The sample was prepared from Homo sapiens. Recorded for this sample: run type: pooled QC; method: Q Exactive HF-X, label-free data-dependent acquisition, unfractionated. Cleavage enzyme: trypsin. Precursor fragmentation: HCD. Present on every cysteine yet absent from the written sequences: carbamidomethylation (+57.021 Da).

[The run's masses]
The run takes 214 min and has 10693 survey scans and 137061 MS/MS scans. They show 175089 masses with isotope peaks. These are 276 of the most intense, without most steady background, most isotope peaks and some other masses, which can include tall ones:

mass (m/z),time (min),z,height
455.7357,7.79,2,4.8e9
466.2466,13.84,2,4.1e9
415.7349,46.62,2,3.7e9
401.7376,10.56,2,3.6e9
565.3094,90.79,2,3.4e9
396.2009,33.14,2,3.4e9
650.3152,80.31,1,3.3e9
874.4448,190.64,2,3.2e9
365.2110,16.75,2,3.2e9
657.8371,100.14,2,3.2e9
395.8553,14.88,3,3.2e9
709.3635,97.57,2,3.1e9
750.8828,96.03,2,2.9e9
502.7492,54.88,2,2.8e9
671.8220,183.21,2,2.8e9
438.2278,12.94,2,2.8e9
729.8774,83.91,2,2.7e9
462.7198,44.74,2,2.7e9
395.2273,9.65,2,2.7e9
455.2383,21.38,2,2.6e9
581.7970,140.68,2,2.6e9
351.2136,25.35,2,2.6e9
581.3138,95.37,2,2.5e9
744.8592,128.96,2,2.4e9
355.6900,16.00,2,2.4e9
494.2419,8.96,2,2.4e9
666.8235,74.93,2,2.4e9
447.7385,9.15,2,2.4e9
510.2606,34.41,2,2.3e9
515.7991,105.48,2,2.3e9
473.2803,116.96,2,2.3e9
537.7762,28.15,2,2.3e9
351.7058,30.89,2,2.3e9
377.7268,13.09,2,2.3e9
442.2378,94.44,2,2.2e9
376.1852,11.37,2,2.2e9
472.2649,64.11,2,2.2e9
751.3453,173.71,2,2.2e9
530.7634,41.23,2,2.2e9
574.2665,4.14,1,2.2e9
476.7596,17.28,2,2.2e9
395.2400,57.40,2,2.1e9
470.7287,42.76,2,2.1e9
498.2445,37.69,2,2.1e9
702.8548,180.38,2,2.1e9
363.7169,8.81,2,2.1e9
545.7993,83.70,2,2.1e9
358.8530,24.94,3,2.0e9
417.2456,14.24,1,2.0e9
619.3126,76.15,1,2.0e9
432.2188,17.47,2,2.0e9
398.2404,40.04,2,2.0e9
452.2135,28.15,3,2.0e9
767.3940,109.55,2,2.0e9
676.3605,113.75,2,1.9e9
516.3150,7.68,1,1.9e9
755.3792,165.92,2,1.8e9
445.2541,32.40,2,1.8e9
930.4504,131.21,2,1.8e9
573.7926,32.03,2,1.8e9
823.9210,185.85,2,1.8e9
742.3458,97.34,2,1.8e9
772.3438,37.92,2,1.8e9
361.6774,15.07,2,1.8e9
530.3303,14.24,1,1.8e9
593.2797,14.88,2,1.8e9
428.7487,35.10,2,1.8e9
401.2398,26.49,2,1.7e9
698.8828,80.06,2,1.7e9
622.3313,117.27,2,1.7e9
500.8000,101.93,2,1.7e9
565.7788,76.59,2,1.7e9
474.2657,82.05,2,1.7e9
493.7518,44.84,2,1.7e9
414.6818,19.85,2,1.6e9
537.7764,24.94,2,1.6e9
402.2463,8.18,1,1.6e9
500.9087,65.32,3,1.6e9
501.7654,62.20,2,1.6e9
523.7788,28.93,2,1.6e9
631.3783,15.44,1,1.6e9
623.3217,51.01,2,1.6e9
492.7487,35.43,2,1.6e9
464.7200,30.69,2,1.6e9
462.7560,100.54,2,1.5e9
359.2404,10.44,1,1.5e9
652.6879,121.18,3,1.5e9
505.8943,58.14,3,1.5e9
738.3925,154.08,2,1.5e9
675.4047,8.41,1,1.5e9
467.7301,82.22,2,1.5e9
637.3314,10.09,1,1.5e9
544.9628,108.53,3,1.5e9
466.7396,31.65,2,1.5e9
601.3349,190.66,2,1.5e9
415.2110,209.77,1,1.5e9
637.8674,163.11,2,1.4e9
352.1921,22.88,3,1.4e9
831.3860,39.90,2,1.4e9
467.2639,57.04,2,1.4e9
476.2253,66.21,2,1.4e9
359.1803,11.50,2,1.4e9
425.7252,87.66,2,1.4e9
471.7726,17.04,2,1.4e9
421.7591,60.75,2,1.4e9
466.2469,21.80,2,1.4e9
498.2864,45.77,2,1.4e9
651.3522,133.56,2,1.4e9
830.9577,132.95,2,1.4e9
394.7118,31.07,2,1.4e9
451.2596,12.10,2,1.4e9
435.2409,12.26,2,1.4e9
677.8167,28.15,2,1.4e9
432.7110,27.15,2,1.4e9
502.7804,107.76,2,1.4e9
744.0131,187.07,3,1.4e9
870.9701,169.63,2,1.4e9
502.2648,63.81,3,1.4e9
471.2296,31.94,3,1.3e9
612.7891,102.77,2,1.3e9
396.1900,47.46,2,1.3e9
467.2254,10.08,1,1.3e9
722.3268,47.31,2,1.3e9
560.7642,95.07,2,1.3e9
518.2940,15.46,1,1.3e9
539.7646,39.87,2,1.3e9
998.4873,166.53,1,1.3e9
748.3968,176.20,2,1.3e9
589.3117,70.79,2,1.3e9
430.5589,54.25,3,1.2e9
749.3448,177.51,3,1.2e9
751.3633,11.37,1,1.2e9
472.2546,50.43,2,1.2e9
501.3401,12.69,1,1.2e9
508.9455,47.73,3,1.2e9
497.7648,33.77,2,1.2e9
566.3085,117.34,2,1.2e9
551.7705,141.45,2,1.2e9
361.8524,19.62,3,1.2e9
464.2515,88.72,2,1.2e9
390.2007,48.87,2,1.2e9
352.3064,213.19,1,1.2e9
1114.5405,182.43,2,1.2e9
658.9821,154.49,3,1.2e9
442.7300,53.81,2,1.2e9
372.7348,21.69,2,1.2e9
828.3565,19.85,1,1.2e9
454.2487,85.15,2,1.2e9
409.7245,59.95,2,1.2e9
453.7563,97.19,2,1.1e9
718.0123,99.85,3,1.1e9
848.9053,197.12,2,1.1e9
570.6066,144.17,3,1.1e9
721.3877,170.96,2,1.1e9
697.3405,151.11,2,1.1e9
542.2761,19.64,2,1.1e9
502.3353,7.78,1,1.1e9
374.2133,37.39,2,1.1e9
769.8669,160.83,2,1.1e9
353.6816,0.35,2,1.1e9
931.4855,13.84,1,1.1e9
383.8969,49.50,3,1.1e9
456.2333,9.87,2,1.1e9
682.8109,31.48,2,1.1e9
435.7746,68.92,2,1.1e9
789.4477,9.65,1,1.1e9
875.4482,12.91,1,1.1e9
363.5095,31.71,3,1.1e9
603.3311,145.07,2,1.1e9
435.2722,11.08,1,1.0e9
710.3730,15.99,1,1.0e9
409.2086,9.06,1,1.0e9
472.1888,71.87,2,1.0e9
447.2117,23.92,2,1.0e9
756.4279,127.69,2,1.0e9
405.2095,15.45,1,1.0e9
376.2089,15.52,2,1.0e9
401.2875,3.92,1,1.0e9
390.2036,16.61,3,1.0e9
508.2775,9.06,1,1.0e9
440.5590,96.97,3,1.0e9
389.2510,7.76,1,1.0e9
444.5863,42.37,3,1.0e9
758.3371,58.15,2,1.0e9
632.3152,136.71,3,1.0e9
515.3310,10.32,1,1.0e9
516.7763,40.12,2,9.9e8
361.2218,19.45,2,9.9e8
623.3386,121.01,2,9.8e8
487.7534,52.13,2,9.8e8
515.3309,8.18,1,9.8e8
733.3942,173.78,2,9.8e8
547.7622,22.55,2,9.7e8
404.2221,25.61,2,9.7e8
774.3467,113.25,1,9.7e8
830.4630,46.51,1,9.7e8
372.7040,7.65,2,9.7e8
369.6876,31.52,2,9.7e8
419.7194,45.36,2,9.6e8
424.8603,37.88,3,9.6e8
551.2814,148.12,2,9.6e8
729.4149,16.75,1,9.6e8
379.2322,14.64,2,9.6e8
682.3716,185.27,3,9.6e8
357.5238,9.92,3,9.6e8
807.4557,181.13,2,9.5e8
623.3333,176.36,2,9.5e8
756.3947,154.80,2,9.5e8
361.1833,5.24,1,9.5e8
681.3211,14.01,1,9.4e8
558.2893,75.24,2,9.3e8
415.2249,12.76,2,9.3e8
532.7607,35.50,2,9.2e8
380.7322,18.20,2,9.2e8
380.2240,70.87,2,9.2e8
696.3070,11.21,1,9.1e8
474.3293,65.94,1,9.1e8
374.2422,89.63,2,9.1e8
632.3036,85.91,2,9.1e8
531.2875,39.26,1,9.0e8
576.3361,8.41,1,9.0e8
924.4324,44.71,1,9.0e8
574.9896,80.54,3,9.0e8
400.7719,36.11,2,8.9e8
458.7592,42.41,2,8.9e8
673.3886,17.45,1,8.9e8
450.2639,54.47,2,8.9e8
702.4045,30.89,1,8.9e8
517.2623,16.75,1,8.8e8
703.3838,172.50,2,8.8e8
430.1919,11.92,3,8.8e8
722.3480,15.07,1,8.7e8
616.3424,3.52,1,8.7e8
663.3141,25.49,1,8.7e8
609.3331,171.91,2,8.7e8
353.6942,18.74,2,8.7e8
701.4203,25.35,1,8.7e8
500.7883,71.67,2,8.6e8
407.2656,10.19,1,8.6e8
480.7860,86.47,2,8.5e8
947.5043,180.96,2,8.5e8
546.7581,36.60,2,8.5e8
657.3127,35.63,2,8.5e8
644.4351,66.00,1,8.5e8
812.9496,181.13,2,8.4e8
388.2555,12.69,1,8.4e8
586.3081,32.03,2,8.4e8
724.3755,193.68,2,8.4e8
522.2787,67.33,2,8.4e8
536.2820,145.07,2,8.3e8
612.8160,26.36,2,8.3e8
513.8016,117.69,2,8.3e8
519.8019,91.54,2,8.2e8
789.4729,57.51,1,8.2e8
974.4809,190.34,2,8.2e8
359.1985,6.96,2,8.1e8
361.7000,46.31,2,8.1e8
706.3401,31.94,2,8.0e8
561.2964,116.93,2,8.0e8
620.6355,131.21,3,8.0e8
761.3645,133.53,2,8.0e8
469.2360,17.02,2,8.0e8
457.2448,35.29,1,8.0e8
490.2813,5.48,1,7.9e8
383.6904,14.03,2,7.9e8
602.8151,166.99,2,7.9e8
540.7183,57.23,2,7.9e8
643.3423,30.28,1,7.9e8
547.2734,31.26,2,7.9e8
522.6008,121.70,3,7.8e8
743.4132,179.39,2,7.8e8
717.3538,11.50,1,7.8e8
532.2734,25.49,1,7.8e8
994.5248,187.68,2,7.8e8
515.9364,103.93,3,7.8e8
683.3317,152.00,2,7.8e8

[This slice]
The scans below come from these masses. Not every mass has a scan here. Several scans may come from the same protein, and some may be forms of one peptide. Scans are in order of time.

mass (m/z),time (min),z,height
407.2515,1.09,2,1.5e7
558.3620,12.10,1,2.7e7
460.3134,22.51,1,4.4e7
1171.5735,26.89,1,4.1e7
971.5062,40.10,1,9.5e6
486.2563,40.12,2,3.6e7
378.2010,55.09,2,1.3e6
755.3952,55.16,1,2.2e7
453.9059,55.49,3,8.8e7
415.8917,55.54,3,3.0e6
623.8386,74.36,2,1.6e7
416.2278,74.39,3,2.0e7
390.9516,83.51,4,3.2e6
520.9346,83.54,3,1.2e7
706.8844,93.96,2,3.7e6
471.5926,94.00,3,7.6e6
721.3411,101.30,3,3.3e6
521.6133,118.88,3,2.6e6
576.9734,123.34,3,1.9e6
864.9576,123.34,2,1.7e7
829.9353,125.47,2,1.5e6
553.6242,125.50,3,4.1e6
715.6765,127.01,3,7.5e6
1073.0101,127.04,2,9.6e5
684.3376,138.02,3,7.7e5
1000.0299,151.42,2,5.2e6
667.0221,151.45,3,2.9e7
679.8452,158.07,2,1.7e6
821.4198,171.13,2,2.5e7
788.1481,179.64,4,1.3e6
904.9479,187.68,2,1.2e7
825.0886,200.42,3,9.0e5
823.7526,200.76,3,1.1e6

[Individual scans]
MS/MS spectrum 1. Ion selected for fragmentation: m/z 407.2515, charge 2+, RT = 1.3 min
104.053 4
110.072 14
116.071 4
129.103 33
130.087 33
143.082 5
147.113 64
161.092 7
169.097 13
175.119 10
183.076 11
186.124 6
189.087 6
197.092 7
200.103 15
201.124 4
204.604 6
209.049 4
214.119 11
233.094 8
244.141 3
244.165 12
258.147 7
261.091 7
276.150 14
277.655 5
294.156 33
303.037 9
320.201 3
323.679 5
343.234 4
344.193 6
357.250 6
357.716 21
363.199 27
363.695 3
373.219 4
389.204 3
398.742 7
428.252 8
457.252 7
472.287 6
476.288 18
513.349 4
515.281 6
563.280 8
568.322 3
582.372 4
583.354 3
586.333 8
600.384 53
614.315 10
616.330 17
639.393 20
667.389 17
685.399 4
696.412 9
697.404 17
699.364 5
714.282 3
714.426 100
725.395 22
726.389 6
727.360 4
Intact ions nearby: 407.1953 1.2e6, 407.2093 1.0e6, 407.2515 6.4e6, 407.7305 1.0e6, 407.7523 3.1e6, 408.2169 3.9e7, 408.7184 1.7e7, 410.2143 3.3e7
Interpreted peaks:
y(1) +K 147.113
y(3) +PI 357.250
y(4) +R 513.349
y(5) +S 600.384
y(6) +N 714.426
y(6)²⁺ 357.716
b(2) +VN 214.119
b(4) +SR 457.252
b(5)²⁺ +P 277.655
b(6) +I 667.389
y(1)-H2O 129.103
y(1)-NH3 130.087
y(5)-H2O 582.372
y(5)-NH3 583.354
y(6)-H2O 696.412
y(6)-NH3 697.404
b(2)-NH3 197.092
a(2) 186.124
a(6) 639.393
precursor-NH3²⁺ 398.742
internal SR 244.141
ID: VNSRPIK (prob. 99%)
Source protein: Titin (TTN, Q8WZ42)

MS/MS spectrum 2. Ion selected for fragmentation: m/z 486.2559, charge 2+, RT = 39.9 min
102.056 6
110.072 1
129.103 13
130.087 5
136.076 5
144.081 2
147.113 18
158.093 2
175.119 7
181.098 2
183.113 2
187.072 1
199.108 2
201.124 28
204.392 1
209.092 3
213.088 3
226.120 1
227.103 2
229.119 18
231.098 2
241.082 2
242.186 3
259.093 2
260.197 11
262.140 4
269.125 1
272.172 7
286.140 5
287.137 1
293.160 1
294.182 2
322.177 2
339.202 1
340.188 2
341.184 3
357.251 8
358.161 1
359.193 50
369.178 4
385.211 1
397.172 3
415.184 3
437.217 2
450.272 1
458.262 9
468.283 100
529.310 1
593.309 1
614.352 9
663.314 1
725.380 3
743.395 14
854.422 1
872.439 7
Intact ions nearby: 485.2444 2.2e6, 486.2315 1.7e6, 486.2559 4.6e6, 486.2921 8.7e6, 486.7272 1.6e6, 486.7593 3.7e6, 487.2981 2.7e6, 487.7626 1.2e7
Interpreted peaks:
y(1) +K 147.113
y(2) +D 262.140
y(3) +P 359.193
y(4) +V 458.262
y(6) +GV 614.352
y(7) +E 743.395
y(8) +E 872.439
b(2) +VE 229.119
b(3) +E 358.161
b(4) +G 415.184
y(1)-H2O 129.103
y(1)-NH3 130.087
y(3)-H2O 341.184
y(7)-H2O 725.380
y(8)-H2O 854.422
b(4)-H2O 397.172
a(2) 201.124
internal EG 187.072
internal PD 213.088
internal EE-CO 231.098
internal EE-H2O 241.082
internal EE 259.093
internal EGV 286.140
internal EGVV 385.211
immonium E 102.056
ID: VEEGVVPDK (prob. 99%)
Source protein: Titin (TTN, Q8WZ42)

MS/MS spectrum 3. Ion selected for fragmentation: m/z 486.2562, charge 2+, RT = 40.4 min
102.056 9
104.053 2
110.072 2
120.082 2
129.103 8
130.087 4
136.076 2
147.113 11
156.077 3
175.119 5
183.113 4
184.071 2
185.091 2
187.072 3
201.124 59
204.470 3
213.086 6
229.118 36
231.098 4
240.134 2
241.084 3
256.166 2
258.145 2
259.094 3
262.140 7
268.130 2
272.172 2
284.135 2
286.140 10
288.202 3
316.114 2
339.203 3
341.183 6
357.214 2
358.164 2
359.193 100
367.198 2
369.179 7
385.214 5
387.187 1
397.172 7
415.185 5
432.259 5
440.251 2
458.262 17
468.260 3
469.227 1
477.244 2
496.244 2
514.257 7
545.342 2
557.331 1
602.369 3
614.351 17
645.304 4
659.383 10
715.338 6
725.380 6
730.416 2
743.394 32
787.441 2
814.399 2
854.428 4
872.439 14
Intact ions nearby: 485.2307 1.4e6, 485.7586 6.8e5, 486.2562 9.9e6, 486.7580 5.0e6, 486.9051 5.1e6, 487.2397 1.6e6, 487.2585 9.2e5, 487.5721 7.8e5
The same precursor as scan 2. Recurring here: that scan's b(4), y(1), y(2), y(3), y(4), y(6), y(7) and y(8).
Interpreted peaks:
y(1) +K 147.113
y(2) +D 262.140
y(3) +P 359.193
y(4) +V 458.262
y(5) +V 557.331
y(6) +G 614.351
y(7) +E 743.394
y(8) +E 872.439
b(2) +VE 229.118
b(3) +E 358.164
b(4) +G 415.185
b(5) +V 514.257
y(1)-H2O 129.103
y(1)-NH3 130.087
y(3)-H2O 341.183
y(4)-H2O 440.251
y(7)-H2O 725.380
y(8)-H2O 854.428
b(4)-H2O 397.172
b(5)-H2O 496.244
a(2) 201.124
a(4) 387.187
internal PD-CO 185.091
internal EG 187.072
internal PD 213.086
internal EE-CO 231.098
internal EE-H2O 241.084
internal GVV 256.166
internal EE 259.094
internal EGV-H2O 268.130
internal EGV 286.140
internal EEG 316.114
immonium E 102.056
ID: VEEGVVPDK (prob. 99%)
Source protein: Titin (TTN, Q8WZ42)

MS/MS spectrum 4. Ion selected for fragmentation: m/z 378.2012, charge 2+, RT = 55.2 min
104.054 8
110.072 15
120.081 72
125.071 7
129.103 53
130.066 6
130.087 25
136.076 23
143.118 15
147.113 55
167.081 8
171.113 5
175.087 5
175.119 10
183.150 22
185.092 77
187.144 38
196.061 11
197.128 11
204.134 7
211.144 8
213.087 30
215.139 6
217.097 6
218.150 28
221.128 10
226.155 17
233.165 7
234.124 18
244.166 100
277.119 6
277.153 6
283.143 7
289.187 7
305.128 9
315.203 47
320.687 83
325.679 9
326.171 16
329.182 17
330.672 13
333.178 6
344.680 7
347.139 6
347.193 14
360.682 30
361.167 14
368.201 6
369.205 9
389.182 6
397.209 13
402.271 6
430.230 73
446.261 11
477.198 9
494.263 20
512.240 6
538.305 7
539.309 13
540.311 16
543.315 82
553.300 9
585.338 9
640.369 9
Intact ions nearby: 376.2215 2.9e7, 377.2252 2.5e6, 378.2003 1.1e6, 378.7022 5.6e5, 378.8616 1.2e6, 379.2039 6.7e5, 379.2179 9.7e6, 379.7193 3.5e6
Interpreted peaks:
y(1) +K 147.113
y(2) +P 244.166
y(3) +A 315.203
y(4) +D 430.230
y(5) +I 543.315
y(6) +P 640.369
y(6)²⁺ 320.687
b(2) +DP 213.087
b(3) +I 326.171
b(5) +DA 512.240
y(1)-H2O 129.103
y(1)-NH3 130.087
y(2)-H2O 226.155
a(2) 185.092
internal PI-CO 183.150
internal PI 211.144
internal PIDA 397.209
internal PIDAP 494.263
ID: DPIDAPK (prob. 99%)
Source protein: Titin (TTN, Q8WZ42)

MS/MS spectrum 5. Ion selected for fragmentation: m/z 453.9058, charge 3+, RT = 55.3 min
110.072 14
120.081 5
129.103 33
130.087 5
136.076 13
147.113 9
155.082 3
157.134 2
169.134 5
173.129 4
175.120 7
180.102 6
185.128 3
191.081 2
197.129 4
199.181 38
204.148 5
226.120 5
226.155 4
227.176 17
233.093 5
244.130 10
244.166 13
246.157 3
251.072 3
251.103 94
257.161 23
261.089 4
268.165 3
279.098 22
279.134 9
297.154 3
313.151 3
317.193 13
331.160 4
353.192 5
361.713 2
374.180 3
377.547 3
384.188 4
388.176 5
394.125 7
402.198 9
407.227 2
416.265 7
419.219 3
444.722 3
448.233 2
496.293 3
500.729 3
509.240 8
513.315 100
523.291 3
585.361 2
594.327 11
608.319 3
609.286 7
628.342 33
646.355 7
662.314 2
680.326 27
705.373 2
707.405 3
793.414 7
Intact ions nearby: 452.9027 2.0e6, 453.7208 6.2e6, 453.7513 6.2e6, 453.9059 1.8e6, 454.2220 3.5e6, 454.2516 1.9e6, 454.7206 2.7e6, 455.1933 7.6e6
Interpreted peaks:
y(1) +K 147.113
y(2) +P 244.166
y(5) +LEV 585.361
y(6)²⁺ +H 361.713
y(10)³⁺ 377.547
b(7)²⁺ 388.176
b(8)²⁺ +L 444.722
b(9)²⁺ +E 509.240
y(1)-H2O 129.103
y(1)-NH3 130.087
y(2)-H2O 226.155
b(9)-NH3²⁺ 500.729
precursor-NH3³⁺ 448.233
immonium H 110.072
ID: NDHISAHLEVPK (prob. 90%)
Source protein: Titin (TTN, Q8WZ42)
Likely also present: DYDPVAAR (2+, m/z 453.72): y(1) 175.120, y(2) 246.157, b(2) 279.098, y(3) 317.193, b(3) 394.125, y(4) 416.265, y(5) 513.315, y(6) 628.342

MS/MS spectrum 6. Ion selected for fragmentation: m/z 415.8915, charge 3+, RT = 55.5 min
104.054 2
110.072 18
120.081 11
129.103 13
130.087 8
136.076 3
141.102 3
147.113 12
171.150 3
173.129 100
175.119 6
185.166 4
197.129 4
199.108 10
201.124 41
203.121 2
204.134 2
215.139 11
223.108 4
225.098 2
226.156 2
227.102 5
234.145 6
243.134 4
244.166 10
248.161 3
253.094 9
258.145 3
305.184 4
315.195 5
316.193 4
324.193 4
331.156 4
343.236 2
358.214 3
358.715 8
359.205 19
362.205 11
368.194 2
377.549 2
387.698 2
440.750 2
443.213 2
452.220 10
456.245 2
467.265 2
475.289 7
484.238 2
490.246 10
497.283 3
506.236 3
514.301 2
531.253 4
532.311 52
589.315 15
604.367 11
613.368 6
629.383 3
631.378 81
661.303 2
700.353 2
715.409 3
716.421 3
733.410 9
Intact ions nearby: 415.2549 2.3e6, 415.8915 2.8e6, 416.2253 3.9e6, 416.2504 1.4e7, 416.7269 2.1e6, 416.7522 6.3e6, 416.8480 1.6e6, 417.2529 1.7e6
Against scan 5, the neutral mass is about 114.04 Da lighter. Shared peaks include that scan's y(1), y(2) and y(10)³⁺. Shifted by that mass, divided by the ion's charge: scan 5's b(7)²⁺ to 331.156 (b(6)²⁺ here), b(8)²⁺ to 387.698 (b(7)²⁺ here), b(9)²⁺ to 452.220 (b(8)²⁺ here).
Interpreted peaks:
y(1) +K 147.113
y(2) +P 244.166
y(3) +V 343.236
y(8)²⁺ 440.750
y(10)³⁺ +HI 377.549
b(2) +DH 253.094
b(6) 661.303
b(6)²⁺ 331.156
b(7)²⁺ +L 387.698
b(8)²⁺ +E 452.220
y(1)-H2O 129.103
y(1)-NH3 130.087
y(2)-H2O 226.156
b(5)-H2O 506.236
b(8)-H2O²⁺ 443.213
a(2) 225.098
immonium H 110.072
ID: DHISAHLEVPK (prob. 90%)
Source protein: Titin (TTN, Q8WZ42)

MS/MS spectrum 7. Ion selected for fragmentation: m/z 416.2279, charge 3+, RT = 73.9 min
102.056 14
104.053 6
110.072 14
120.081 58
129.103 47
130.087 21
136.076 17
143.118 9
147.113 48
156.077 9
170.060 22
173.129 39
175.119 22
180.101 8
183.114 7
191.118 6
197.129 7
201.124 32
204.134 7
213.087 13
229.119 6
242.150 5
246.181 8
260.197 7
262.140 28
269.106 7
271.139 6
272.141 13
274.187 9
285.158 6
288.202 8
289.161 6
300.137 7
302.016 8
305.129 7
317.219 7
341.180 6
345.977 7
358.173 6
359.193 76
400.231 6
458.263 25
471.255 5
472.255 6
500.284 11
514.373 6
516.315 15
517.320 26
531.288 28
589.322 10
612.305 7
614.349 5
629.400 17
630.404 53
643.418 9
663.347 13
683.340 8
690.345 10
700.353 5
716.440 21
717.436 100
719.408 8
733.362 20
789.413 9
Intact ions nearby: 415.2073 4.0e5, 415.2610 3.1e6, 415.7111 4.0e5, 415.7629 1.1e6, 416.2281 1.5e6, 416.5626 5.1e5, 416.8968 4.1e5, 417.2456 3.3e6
Relative to scan 3, the neutral mass is about 275.16 Da heavier. Recurring here: that scan's y(1), y(2), y(3), y(4) and y(6). Moved by the same mass: scan 3's b(4) to 690.345 (b(6) here), b(5) to 789.413 (b(7) here).
Interpreted peaks:
y(1) +K 147.113
y(2) +D 262.140
y(3) +P 359.193
y(3)²⁺ 180.101
y(4) +V 458.263
y(6) +GV 614.349
b(6) 690.345
b(7) +V 789.413
y(1)-H2O 129.103
y(1)-NH3 130.087
y(3)-H2O 341.180
immonium E 102.056
immonium F 120.081
ID: FKVEEGVVPDK (prob. 99%)
Source protein: Titin (TTN, Q8WZ42)

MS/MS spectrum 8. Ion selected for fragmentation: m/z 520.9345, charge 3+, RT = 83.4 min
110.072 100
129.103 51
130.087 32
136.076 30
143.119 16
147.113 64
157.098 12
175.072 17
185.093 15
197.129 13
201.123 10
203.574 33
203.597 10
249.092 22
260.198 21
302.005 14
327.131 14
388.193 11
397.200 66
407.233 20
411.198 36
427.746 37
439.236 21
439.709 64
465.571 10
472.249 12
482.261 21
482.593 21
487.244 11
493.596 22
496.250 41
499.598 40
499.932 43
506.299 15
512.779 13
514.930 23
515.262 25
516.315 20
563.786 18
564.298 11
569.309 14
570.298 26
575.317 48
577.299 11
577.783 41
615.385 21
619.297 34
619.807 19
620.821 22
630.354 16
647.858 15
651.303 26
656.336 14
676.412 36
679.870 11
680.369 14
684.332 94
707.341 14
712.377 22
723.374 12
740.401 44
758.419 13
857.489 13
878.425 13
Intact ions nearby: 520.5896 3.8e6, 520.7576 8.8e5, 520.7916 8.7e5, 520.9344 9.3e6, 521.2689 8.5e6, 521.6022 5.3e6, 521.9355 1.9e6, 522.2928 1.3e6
Interpreted peaks:
y(1) +K 147.113
y(2) +I 260.198
y(3) +M[+15.9949] 407.233
y(4) +Y 570.298
y(6) +GL 740.401
y(7)²⁺ +H 439.236
y(11)²⁺ 679.870
y(12)²⁺ +S 723.374
y(12)³⁺ 482.593
b(4) 472.249
b(5) +P 569.309
b(6) +D 684.332
b(7)²⁺ +H 411.198
b(8) +G 878.425
b(8)²⁺ 439.709
b(9)²⁺ +L 496.250
b(10)²⁺ +Y 577.783
b(11)²⁺ +M[+15.9949] 651.303
y(1)-H2O 129.103
y(1)-NH3 130.087
y(4)-CH4SO 506.299
b(9)-H2O²⁺ 487.244
a(2) 175.072
a(6) 656.336
precursor-CH4SO³⁺ 499.598
precursor-H2O³⁺ 514.930
precursor-NH3³⁺ 515.262
internal SL 201.123
immonium H 110.072
immonium Y 136.076
precursor-CH4SO³⁺ iso1 499.932
y(11)²⁺ iso1 680.369
ID: DSLRPDHGLYM[+15.9949]IK (prob. 99%)
Source protein: Titin (TTN, Q8WZ42)

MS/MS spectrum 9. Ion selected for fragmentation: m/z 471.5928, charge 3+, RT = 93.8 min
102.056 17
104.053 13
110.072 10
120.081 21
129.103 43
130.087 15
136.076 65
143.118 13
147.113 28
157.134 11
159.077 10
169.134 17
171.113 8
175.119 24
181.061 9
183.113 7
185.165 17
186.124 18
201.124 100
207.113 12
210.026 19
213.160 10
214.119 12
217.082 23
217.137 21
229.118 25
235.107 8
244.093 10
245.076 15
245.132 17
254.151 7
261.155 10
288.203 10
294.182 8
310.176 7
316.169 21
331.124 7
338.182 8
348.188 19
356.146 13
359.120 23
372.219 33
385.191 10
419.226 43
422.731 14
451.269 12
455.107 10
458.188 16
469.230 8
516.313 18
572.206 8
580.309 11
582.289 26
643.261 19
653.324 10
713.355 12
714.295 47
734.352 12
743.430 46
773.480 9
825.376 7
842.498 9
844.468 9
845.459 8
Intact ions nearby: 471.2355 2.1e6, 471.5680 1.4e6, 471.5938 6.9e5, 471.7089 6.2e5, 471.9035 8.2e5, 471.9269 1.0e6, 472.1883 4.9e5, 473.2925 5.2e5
Interpreted peaks:
y(1) +K 147.113
y(6) 743.430
y(6)²⁺ 372.219
y(7) +V 842.498
b(2) +DE 245.076
b(3) +N 359.120
b(4) +V 458.188
y(1)-H2O 129.103
y(1)-NH3 130.087
a(2) 217.082
a(3) 331.124
immonium E 102.056
ID: DENVIVPEEIKK (prob. 99%)
Source protein: Titin (TTN, Q8WZ42)

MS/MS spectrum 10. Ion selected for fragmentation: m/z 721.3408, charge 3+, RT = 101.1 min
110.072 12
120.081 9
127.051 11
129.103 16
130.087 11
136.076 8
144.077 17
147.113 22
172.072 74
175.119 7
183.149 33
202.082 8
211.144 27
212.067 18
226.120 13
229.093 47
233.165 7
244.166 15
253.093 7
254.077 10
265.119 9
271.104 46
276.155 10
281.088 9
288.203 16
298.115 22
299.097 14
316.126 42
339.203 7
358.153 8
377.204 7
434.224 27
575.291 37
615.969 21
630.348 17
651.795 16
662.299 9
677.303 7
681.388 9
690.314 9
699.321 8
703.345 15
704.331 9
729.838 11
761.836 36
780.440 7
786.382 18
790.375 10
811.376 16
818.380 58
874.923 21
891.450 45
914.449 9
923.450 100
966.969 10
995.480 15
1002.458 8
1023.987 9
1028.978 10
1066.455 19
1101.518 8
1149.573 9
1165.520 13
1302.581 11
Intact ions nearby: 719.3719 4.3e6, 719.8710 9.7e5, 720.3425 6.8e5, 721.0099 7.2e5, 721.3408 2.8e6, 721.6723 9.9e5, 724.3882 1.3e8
Interpreted peaks:
y(1) +K 147.113
y(2) +E 276.155
y(3) +T 377.204
y(4) +G 434.224
y(6) +PV 630.348
y(7) +C 790.375
y(9) +EM[+15.9949] 1066.455
y(10) +V 1165.520
y(11) +H 1302.581
y(11)²⁺ 651.795
y(13)²⁺ +GY 761.836
y(14)²⁺ +I 818.380
y(15)²⁺ +I 874.923
y(16)²⁺ +P 923.450
y(17)²⁺ +S 966.969
y(18)²⁺ +G 995.480
y(19)²⁺ +G 1023.987
b(2) +NG 172.072
b(3) +G 229.093
b(4) +S 316.126
y(1)-H2O 129.103
y(1)-NH3 130.087
y(9)-CH4SO 1002.458
y(10)-CH4SO 1101.518
y(13)-CH4SO²⁺ 729.838
y(14)-CH4SO²⁺ 786.382
y(16)-CH4SO²⁺ 891.450
y(16)-H2O²⁺ 914.449
b(3)-NH3 212.067
b(4)-H2O 298.115
b(4)-NH3 299.097
a(2) 144.077
internal PI-CO 183.149
internal GGS 202.082
internal PI 211.144
internal GYH 358.153
immonium H 110.072
immonium Y 136.076
ID: NGGSPIIGYHVEM[+15.9949]CPVGTEK as its M+1 isotope (prob. 99%)
Source protein: Titin (TTN, Q8WZ42)

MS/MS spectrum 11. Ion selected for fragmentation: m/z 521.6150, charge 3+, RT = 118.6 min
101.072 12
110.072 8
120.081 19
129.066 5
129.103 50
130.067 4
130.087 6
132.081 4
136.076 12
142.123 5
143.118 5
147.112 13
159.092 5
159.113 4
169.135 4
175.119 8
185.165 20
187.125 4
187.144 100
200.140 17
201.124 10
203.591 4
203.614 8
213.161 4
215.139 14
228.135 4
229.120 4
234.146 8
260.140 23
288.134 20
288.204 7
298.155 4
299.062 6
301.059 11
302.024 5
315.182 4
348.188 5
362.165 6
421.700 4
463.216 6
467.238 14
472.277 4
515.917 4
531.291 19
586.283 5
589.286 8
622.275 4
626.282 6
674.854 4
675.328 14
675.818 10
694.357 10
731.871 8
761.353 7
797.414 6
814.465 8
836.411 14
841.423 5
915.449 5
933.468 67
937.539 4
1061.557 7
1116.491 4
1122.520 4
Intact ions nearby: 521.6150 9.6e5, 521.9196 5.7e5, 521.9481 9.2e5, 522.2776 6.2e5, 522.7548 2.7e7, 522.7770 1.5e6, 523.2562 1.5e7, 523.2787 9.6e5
Interpreted peaks:
y(1) +K 147.112
y(2) +S 234.146
y(4) +GG 348.188
y(5) +D 463.216
y(6) +Y 626.282
y(8) +PL 836.411
y(9) +P 933.468
y(9)²⁺ 467.238
y(10) +K 1061.557
y(10)²⁺ 531.291
y(12)²⁺ +TW 674.854
b(2) +TI 215.139
b(8) 937.539
y(1)-H2O 129.103
y(1)-NH3 130.087
y(9)-H2O 915.449
a(2) 187.144
internal TW-CO 260.140
internal TW 288.134
internal WK 315.182
immonium Y 136.076
immonium W 159.092
ID: TITWKPPLYDGGSK (prob. 99%)
Source protein: Titin (TTN, Q8WZ42)

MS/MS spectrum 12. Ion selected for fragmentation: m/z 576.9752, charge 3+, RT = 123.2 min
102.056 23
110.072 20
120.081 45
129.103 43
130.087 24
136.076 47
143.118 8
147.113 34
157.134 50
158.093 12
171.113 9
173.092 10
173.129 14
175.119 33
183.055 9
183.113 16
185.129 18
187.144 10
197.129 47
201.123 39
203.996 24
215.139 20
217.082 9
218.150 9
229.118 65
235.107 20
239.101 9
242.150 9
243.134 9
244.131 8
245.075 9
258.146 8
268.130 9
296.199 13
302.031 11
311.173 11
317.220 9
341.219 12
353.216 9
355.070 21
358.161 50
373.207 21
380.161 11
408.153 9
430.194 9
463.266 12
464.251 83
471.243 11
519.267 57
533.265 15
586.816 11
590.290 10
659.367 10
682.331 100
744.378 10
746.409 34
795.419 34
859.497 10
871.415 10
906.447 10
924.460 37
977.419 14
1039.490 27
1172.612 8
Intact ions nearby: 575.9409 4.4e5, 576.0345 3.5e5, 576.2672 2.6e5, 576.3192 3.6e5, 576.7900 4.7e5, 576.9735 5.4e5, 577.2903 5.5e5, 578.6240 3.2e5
Interpreted peaks:
y(1) +K 147.113
y(2) +A 218.150
y(3) +V 317.220
y(6) +ENV 659.367
y(7) +S 746.409
y(8) +I 859.497
y(11) +PSE 1172.612
y(11)²⁺ 586.816
y(14)²⁺ +VSE 744.378
b(2) +AI 185.129
b(3) +G 242.150
b(4) +V 341.219
y(1)-H2O 129.103
y(1)-NH3 130.087
y(2)-NH3 201.123
a(2) 157.134
internal GVS 244.131
internal SENV 430.194
immonium E 102.056
ID: AIGVSEPSEISENVVAK (prob. 99%)
Source protein: Titin (TTN, Q8WZ42)

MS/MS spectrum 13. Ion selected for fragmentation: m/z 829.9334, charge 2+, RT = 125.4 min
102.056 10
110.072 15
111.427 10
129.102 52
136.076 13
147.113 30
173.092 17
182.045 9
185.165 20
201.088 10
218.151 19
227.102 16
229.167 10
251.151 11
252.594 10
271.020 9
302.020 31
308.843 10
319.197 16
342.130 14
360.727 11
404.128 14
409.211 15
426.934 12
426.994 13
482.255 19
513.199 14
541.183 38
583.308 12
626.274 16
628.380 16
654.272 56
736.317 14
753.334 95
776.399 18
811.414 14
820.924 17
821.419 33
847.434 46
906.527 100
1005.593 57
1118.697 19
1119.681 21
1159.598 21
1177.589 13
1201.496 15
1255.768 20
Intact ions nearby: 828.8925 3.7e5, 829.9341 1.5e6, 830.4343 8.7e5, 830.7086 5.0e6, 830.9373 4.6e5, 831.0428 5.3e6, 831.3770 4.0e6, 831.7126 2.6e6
Interpreted peaks:
y(1) +K 147.113
y(2) +A 218.151
y(3) +T 319.197
y(4) +Y 482.255
y(5) +T 583.308
y(8) +PIL 906.527
y(9) +V 1005.593
y(10) +L 1118.697
y(11)²⁺ +H 628.380
b(3) +CNE 404.128
b(4) +H 541.183
b(5) +L 654.272
b(6) +V 753.334
b(10) 1177.589
y(1)-H2O 129.102
b(6)-NH3 736.317
b(10)-H2O 1159.598
a(5) 626.274
precursor-H2O²⁺ 820.924
precursor-NH3²⁺ 821.419
internal TA 173.092
internal HL 251.151
immonium E 102.056
immonium H 110.072
immonium Y 136.076
ID: CNEHLVPILTYTAK (prob. 99%)
Source protein: Titin (TTN, Q8WZ42)

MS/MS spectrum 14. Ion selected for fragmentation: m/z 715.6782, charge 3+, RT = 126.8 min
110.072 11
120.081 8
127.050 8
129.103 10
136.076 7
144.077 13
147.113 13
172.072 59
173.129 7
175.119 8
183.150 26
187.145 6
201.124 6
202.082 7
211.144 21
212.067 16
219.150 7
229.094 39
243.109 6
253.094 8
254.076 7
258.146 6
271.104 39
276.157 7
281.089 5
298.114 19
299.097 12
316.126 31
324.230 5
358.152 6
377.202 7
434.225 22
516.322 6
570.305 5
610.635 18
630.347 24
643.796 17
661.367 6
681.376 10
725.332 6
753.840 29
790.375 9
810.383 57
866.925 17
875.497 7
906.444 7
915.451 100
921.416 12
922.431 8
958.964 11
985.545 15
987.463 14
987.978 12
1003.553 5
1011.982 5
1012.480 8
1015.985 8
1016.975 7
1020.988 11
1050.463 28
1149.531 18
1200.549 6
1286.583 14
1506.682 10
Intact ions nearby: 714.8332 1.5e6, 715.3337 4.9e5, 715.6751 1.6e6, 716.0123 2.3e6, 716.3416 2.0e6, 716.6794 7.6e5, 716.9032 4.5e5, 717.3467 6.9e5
Interpreted peaks:
y(1) +K 147.113
y(2) +E 276.157
y(3) +T 377.202
y(4) +G 434.225
y(6) +PV 630.347
y(7) +C 790.375
y(8) +M 921.416
y(9) +E 1050.463
y(10) +V 1149.531
y(11) +H 1286.583
y(11)²⁺ 643.796
y(12)²⁺ +Y 725.332
y(13) +G 1506.682
y(13)²⁺ 753.840
y(14)²⁺ +I 810.383
y(15)²⁺ +I 866.925
y(16)²⁺ +P 915.451
y(17)²⁺ +S 958.964
y(19)²⁺ +GG 1015.985
b(2) +NG 172.072
b(3) +G 229.094
b(4) +S 316.126
y(1)-H2O 129.103
y(2)-H2O 258.146
y(16)-H2O²⁺ 906.444
b(3)-NH3 212.067
b(4)-H2O 298.114
b(4)-NH3 299.097
a(2) 144.077
internal PI-CO 183.150
internal GGS 202.082
internal PI 211.144
internal PII 324.230
internal GYH 358.152
internal PIIGYH 681.376
immonium H 110.072
immonium Y 136.076
ID: NGGSPIIGYHVEMCPVGTEK (prob. 99%)
Source protein: Titin (TTN, Q8WZ42)

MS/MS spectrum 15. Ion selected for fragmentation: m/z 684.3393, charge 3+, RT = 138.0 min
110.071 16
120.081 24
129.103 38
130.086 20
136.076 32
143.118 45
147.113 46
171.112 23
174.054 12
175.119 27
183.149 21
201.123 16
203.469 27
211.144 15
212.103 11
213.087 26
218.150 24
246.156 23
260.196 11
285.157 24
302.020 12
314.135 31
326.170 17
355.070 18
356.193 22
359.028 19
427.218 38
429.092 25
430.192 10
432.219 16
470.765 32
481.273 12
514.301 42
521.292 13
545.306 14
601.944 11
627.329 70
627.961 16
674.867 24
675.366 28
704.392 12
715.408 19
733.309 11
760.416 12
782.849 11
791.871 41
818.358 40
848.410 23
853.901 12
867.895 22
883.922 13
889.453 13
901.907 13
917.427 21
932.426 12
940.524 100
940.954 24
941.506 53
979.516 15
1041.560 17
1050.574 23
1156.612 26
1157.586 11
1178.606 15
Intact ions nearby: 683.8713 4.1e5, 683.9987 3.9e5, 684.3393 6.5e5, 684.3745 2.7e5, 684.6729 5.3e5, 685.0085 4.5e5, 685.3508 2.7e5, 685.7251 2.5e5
Interpreted peaks:
y(1) +K 147.113
y(2) +A 218.150
y(15)²⁺ 791.871
y(16)²⁺ +I 848.410
y(17)²⁺ +A 883.922
y(18)²⁺ +N 940.954
b(2) +AV 171.112
b(3) +N 285.157
b(4) +A 356.193
y(1)-H2O 129.103
y(1)-NH3 130.086
y(2)-NH3 201.123
y(15)-H2O²⁺ 782.849
y(18)-NH3²⁺ 932.426
a(2) 143.118
internal PSE 314.135
internal PSEI 427.218
internal SENV 430.192
ID: AVNAIGVSEPSEISENVVAK plus a calcium ion in place of two protons (+37.947 Da), site not determined (prob. 40%)
Source protein: Titin (TTN, Q8WZ42), if the peptide is right

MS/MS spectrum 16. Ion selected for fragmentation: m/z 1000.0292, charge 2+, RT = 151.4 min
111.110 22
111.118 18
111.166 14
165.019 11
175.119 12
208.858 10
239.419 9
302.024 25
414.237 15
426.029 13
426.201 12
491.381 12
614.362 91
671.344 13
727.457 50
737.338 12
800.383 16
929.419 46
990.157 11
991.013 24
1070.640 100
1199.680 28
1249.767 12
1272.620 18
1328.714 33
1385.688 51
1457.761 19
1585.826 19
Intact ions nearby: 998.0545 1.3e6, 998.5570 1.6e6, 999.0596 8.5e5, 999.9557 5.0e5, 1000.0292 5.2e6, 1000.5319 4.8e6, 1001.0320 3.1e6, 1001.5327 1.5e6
Interpreted peaks:
y(1) +R 175.119
y(5) 614.362
y(6) +L 727.457
y(9) +PFV 1070.640
y(10) +E 1199.680
y(11) +E 1328.714
y(12) +E 1457.761
y(13) +Q 1585.826
b(4) 414.237
b(6) +QE 671.344
b(7) +E 800.383
b(8) +E 929.419
b(11) +PFV 1272.620
b(12) +L 1385.688
precursor-H2O²⁺ 991.013
ID: KGEVQEEEPFVLPLTQR (prob. 99%)
Source protein: Titin (TTN, Q8WZ42)

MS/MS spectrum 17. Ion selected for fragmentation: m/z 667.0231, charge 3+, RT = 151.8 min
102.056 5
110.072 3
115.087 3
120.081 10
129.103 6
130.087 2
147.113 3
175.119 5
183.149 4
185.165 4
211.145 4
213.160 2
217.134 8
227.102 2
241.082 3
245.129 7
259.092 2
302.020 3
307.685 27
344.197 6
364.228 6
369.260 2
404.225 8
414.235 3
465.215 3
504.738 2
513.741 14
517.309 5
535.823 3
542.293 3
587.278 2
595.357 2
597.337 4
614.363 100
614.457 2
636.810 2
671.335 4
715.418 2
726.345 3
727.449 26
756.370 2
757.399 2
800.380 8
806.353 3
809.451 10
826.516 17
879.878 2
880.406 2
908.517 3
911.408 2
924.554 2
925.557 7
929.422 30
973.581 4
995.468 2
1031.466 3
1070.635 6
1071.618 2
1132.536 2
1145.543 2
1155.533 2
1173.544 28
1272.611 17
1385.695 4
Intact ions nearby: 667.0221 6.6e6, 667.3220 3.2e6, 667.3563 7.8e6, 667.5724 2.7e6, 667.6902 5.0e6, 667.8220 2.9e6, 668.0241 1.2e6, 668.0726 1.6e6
The same neutral mass as scan 16, in a different charge state and at about the same time. The peaks in common include scan 16's b(7), b(8), b(11), b(12), y(1), y(5), y(6) and y(9).
Interpreted peaks:
y(1) +R 175.119
y(3) +TQ 404.225
y(4) +L 517.309
y(5) +P 614.363
y(5)²⁺ 307.685
y(6) +L 727.449
y(6)²⁺ 364.228
y(7) +V 826.516
y(8) +F 973.581
y(9) +P 1070.635
y(9)²⁺ 535.823
b(4) 414.235
b(5) +Q 542.293
b(6) +E 671.335
b(7) +E 800.380
b(8) +E 929.422
b(8)²⁺ 465.215
b(9)²⁺ +P 513.741
b(10) +F 1173.544
b(10)²⁺ 587.278
b(11) +V 1272.611
b(11)²⁺ 636.810
b(12) +L 1385.695
y(5)-NH3 597.337
b(8)-H2O 911.408
b(9)-H2O²⁺ 504.738
b(10)-H2O 1155.533
a(10) 1145.543
internal LP-CO 183.149
internal LP 211.145
internal PF-CO 217.134
internal EP 227.102
internal EE-H2O 241.082
internal PF 245.129
internal EE 259.092
internal PFV 344.197
immonium E 102.056
immonium F 120.081
ID: KGEVQEEEPFVLPLTQR (prob. 99%)
Source protein: Titin (TTN, Q8WZ42)
Likely also present: LVRPEVDVM[+15.9949]CTAFHDNEETFLK (4+, m/z 667.32): y(1) 147.113, b(2) 213.160, b(3) 369.260, b(5) 595.357, b(7) 809.451, b(8) 908.517, y(8) 995.468, y(9) 1132.536

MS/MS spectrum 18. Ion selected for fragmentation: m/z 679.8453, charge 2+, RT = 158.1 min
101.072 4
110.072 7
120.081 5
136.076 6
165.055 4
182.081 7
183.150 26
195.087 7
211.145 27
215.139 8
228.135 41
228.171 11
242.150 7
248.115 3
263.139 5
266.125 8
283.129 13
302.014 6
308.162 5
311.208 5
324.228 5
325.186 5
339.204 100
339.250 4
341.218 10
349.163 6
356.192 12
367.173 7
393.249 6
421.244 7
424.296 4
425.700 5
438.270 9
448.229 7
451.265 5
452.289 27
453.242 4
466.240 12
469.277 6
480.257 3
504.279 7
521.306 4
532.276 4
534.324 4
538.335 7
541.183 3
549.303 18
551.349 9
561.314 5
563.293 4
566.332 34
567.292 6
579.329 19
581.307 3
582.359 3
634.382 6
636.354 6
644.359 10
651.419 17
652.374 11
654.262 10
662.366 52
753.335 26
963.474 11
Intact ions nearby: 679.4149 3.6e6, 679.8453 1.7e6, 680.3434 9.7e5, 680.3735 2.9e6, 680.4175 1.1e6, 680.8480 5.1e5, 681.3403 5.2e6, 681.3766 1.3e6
Relative to scan 13, this peptide measures about 300.18 Da lighter. The peaks in common include scan 13's b(4), b(5) and b(6). Shifted by that mass: scan 13's y(4) to 182.081 (y(1) here), y(5) to 283.129 (y(2) here).
Interpreted peaks:
y(1) +Y 182.081
y(2) +T 283.129
b(4) 541.183
b(5) +L 654.262
b(6) +V 753.335
b(7)²⁺ +P 425.700
b(8) +I 963.474
y(8)-H2O²⁺ 469.277
immonium H 110.072
immonium Y 136.076
ID: CNEHLVPILTY (prob. 85%)
Source protein: Titin (TTN, Q8WZ42)

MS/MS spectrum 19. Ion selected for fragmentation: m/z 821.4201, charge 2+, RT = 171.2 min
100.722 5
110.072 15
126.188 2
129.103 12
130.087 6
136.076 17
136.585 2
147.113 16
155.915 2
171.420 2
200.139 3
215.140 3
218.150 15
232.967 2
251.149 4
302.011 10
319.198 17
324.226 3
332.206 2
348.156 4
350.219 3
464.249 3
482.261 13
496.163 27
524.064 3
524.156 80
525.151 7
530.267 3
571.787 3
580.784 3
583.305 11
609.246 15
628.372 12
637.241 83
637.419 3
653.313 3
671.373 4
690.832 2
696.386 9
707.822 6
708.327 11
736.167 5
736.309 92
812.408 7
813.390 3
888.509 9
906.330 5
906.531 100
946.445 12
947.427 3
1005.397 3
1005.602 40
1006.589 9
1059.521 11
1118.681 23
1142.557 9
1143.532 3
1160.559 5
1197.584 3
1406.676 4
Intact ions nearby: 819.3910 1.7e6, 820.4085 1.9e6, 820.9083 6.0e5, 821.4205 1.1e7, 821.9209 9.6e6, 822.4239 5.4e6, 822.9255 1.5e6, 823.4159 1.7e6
Relative to scan 13, this peptide measures about 17.03 Da lighter. Recurring here: that scan's y(2), y(3), y(4), y(5), y(8), y(9), y(10) and y(11)²⁺. Moved by the same mass: that scan's b(4) to 524.156, b(5) to 637.241, b(6) to 736.309.
Interpreted peaks:
y(1) +K 147.113
y(2) +A 218.150
y(3) +T 319.198
y(4) +Y 482.261
y(5) +T 583.305
y(6) +L 696.386
y(8) +PI 906.531
y(9) +V 1005.602
y(10) +L 1118.681
y(11)²⁺ +H 628.372
b(4) 524.156
b(5) +L 637.241
b(6) +V 736.309
b(8) +PI 946.445
b(9) +L 1059.521
b(9)²⁺ 530.267
y(1)-H2O 129.103
y(1)-NH3 130.087
y(2)-H2O 200.139
y(4)-H2O 464.249
y(8)-H2O 888.509
b(10)-H2O 1142.557
b(10)-H2O²⁺ 571.787
b(11)-H2O²⁺ 653.313
b(12)-H2O 1406.676
a(4) 496.163
a(5) 609.246
precursor-H2O²⁺ 812.408
internal LT 215.140
internal HL 251.149
internal PIL 324.226
internal HLV 350.219
immonium H 110.072
immonium Y 136.076
ID: CN[-17.0265]EHLVPILTYTAK (prob. 75%)
Source protein: Titin (TTN, Q8WZ42), if the peptide is right

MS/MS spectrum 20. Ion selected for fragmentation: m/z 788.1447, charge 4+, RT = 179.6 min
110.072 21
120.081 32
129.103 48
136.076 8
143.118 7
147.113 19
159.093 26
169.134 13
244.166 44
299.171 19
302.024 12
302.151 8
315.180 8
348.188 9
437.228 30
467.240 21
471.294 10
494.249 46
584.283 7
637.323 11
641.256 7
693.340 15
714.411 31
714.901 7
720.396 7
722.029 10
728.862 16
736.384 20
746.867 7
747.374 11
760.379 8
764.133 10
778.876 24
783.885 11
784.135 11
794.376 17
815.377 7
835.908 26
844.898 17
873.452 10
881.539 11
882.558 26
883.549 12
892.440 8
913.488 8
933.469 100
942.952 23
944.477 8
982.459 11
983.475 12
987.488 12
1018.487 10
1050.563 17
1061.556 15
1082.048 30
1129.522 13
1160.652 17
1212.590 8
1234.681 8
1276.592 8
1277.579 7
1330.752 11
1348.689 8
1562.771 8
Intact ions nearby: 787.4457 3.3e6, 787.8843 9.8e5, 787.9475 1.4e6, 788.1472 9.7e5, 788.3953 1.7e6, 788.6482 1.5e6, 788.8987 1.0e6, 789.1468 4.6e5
Against scan 11, the neutral mass is about 1586.73 Da heavier. Recurring here: scan 11's y(1), y(4), y(9), y(9)²⁺ and y(10).
Interpreted peaks:
y(1) +K 147.113
y(4) +GGS 348.188
y(9) 933.469
y(9)²⁺ 467.240
y(10) +K 1061.556
y(12) +TW 1348.689
y(20)²⁺ 1082.048
b(6) 637.323
b(7) +V 736.384
b(8) +H 873.452
b(8)²⁺ 437.228
b(9) +N 987.488
b(9)²⁺ 494.249
b(13)²⁺ 693.340
b(14)²⁺ +A 728.862
b(15)²⁺ +M 794.376
b(16)²⁺ +T 844.898
y(1)-H2O 129.103
b(11)-H2O²⁺ 584.283
b(16)-H2O²⁺ 835.908
b(17)-H2O²⁺ 892.440
b(18)-H2O²⁺ 942.952
precursor-NH3⁴⁺ 783.885
internal WK 315.180
immonium H 110.072
immonium Y 136.076
immonium W 159.093
precursor-NH3⁴⁺ iso1 784.135
ID: PPVDVEVHNPTAEAMTITWKPPLYDGGSK (prob. 90%)
Source protein: Titin (TTN, Q8WZ42)

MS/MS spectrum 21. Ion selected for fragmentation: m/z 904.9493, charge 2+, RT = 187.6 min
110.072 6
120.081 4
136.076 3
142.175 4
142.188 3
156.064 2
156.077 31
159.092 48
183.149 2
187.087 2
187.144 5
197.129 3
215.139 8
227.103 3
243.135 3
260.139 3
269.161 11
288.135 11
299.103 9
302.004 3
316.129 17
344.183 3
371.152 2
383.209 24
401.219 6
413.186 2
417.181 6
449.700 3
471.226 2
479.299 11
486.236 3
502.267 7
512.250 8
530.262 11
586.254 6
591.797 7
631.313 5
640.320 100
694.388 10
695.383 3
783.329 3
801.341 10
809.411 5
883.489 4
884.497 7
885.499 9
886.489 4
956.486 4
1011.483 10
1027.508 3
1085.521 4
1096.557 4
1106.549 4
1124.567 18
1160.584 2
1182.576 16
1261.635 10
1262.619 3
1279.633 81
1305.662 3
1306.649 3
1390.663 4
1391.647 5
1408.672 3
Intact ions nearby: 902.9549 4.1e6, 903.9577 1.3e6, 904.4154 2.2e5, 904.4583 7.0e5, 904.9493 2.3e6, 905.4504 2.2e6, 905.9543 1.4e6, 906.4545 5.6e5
Interpreted peaks:
y(1) +H 156.077
y(2) +L 269.161
y(4) +PI 479.299
y(7) +GGT 694.388
y(8) +D 809.411
y(9) +F 956.486
y(10) +E 1085.521
y(11) +P 1182.576
y(11)²⁺ 591.797
y(12) +P 1279.633
y(12)²⁺ 640.320
y(13) +E 1408.672
b(2) +LT 215.139
b(3) +W 401.219
b(4) +E 530.262
y(12)-H2O 1261.635
y(12)-H2O²⁺ 631.313
y(13)-H2O 1390.663
b(2)-H2O 197.129
b(3)-H2O 383.209
b(4)-H2O 512.250
a(2) 187.144
a(4) 502.267
internal EP 227.103
internal TW-CO 260.139
internal TW 288.135
internal WE 316.129
internal PPEF 471.226
internal PPEFD 586.254
immonium H 110.072
immonium F 120.081
immonium W 159.092
ID: LTWEPPEFDGGTPILH (prob. 99%)
Source protein: Titin (TTN, Q8WZ42)

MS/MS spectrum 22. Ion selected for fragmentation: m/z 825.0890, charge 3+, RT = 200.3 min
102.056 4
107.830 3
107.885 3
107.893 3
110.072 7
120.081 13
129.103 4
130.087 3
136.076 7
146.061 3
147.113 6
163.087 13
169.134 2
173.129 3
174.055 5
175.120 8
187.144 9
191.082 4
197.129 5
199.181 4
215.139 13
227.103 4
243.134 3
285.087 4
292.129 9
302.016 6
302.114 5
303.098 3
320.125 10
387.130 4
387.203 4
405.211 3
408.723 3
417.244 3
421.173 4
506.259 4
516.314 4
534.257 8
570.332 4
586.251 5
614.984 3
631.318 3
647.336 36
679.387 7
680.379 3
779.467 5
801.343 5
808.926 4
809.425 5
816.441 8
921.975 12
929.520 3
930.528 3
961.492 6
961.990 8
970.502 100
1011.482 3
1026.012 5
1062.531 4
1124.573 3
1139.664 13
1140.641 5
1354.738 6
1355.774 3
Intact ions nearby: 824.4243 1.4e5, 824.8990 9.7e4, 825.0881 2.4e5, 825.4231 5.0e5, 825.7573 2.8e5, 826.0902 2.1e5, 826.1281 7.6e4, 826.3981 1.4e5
Interpreted peaks:
y(1) +R 175.120
y(3) +LE 417.244
y(4) +V 516.314
y(5) +Y 679.387
y(6) +H 816.441
y(6)²⁺ 408.723
y(7) +L 929.520
y(9) +PI 1139.664
y(9)²⁺ 570.332
y(12) +GGT 1354.738
y(14)²⁺ +FD 808.926
y(16)²⁺ +PE 921.975
y(17)²⁺ +P 970.502
b(2) +LT 215.139
b(3) +W[+3.9949] 405.211
b(4) +E 534.257
b(5) +P 631.318
y(17)-H2O²⁺ 961.492
y(17)-NH3²⁺ 961.990
y(18)-H2O²⁺ 1026.012
b(2)-H2O 197.129
b(3)-H2O 387.203
a(2) 187.144
a(4) 506.259
internal EP 227.103
internal LE 243.134
internal TW[+3.9949] 292.129
internal W[+3.9949]E-H2O 302.114
internal W[+3.9949]E 320.125
internal TW[+3.9949]E 421.173
internal PPEFD 586.251
immonium E 102.056
immonium H 110.072
immonium F 120.081
immonium Y 136.076
y(14)²⁺ iso1 809.425
y(7) iso1 930.528
ID: LTW[+3.9949]EPPEFDGGTPILHYVLER (prob. 90%)
Source protein: Titin (TTN, Q8WZ42)

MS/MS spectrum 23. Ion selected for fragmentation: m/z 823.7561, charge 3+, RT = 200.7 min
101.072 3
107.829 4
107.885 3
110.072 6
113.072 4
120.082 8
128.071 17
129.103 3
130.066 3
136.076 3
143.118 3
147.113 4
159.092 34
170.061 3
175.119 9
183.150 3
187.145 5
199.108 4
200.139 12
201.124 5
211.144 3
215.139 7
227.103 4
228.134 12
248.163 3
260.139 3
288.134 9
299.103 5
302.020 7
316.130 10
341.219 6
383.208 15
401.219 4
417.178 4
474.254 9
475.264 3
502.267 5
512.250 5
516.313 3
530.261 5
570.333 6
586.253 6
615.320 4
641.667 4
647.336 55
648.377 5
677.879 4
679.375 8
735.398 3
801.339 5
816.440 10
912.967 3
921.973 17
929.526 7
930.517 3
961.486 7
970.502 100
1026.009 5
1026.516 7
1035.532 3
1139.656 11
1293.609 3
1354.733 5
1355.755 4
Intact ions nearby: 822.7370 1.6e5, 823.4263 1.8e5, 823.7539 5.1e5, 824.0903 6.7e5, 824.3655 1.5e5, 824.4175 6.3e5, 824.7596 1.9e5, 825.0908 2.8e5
Against scan 22, this peptide measures about 4.00 Da lighter. Recurring here: that scan's y(4), y(5), y(6), y(7), y(9), y(9)²⁺, y(16)²⁺ and y(17)²⁺. Moved by the same mass: that scan's b(3) to 401.219, b(4) to 530.261.
Interpreted peaks:
y(1) +R 175.119
y(4) +VLE 516.313
y(5) +Y 679.375
y(6) +H 816.440
y(7) +L 929.526
y(9) +PI 1139.656
y(9)²⁺ 570.333
y(12)²⁺ +GGT 677.879
y(13)²⁺ +D 735.398
y(16)²⁺ +PEF 921.973
y(17)²⁺ +P 970.502
b(2) +LT 215.139
b(3) +W 401.219
b(4) +E 530.261
y(16)-H2O²⁺ 912.967
y(17)-H2O²⁺ 961.486
y(18)-H2O²⁺ 1026.009
y(18)-NH3²⁺ 1026.516
b(3)-H2O 383.208
b(4)-H2O 512.250
a(2) 187.145
a(4) 502.267
internal PI-CO 183.150
internal TP 199.108
internal PI 211.144
internal EP 227.103
internal TW-CO 260.139
internal TW 288.134
internal WE 316.130
internal TWE 417.178
internal PPEFD 586.253
immonium H 110.072
immonium F 120.082
immonium Y 136.076
immonium W 159.092
ID: LTWEPPEFDGGTPILHYVLER (prob. 99%)
Source protein: Titin (TTN, Q8WZ42)

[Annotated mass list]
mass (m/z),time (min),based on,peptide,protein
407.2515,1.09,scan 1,VNSRPIK,TTN
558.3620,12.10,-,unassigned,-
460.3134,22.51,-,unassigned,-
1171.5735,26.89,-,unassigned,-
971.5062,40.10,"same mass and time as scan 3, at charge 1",VEEGVVPDK,TTN
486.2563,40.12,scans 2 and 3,VEEGVVPDK,TTN
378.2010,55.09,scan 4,DPIDAPK,TTN
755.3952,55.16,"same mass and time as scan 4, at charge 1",DPIDAPK,TTN
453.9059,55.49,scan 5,NDHISAHLEVPK,TTN
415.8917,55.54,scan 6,DHISAHLEVPK,TTN
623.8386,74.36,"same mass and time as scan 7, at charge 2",FKVEEGVVPDK,TTN
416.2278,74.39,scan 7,FKVEEGVVPDK,TTN
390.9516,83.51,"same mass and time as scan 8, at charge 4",DSLRPDHGLYM[+15.9949]IK,TTN
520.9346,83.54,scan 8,DSLRPDHGLYM[+15.9949]IK,TTN
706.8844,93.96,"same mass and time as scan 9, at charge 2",DENVIVPEEIKK,TTN
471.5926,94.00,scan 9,DENVIVPEEIKK,TTN
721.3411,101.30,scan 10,NGGSPIIGYHVEM[+15.9949]CPVGTEK as its M+1 isotope,TTN
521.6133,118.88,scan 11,TITWKPPLYDGGSK,TTN
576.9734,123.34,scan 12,AIGVSEPSEISENVVAK,TTN
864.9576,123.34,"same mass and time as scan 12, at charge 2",AIGVSEPSEISENVVAK,TTN
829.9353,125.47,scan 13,CNEHLVPILTYTAK,TTN
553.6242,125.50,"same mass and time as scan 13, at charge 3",CNEHLVPILTYTAK,TTN
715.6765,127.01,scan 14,NGGSPIIGYHVEMCPVGTEK,TTN
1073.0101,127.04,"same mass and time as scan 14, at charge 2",NGGSPIIGYHVEMCPVGTEK,TTN
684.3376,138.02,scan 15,"AVNAIGVSEPSEISENVVAK plus a calcium ion in place of two protons (+37.947 Da), site not determined (only a guess)","TTN, if the peptide is right"
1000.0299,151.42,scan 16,KGEVQEEEPFVLPLTQR,TTN
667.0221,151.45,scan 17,KGEVQEEEPFVLPLTQR,TTN
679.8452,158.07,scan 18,CNEHLVPILTY,TTN
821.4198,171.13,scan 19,CN[-17.0265]EHLVPILTYTAK (uncertain),"TTN, if the peptide is right"
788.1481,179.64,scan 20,PPVDVEVHNPTAEAMTITWKPPLYDGGSK,TTN
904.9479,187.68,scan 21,LTWEPPEFDGGTPILH,TTN
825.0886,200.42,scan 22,LTW[+3.9949]EPPEFDGGTPILHYVLER,TTN
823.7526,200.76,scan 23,LTWEPPEFDGGTPILHYVLER,TTN

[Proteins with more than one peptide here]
- Scans 1, 2, 3, 4, 5, 6, 7, 8, 9, 10, 11, 12, 13, 14, 16, 17, 18, 20, 21, 22 and 23: 17 peptides of Titin (TTN, Q8WZ42). These scans cover residues 15238-15257, 15261-15267, 15271-15281, 15292-15308, 15364-15375, 15425-15445, 15509-15537, 15556-15569, 15603-15609, 15643-15654, 15664-15680 and 15697-15709 of its 34350 residues. Scans 15 and 19 may belong here too.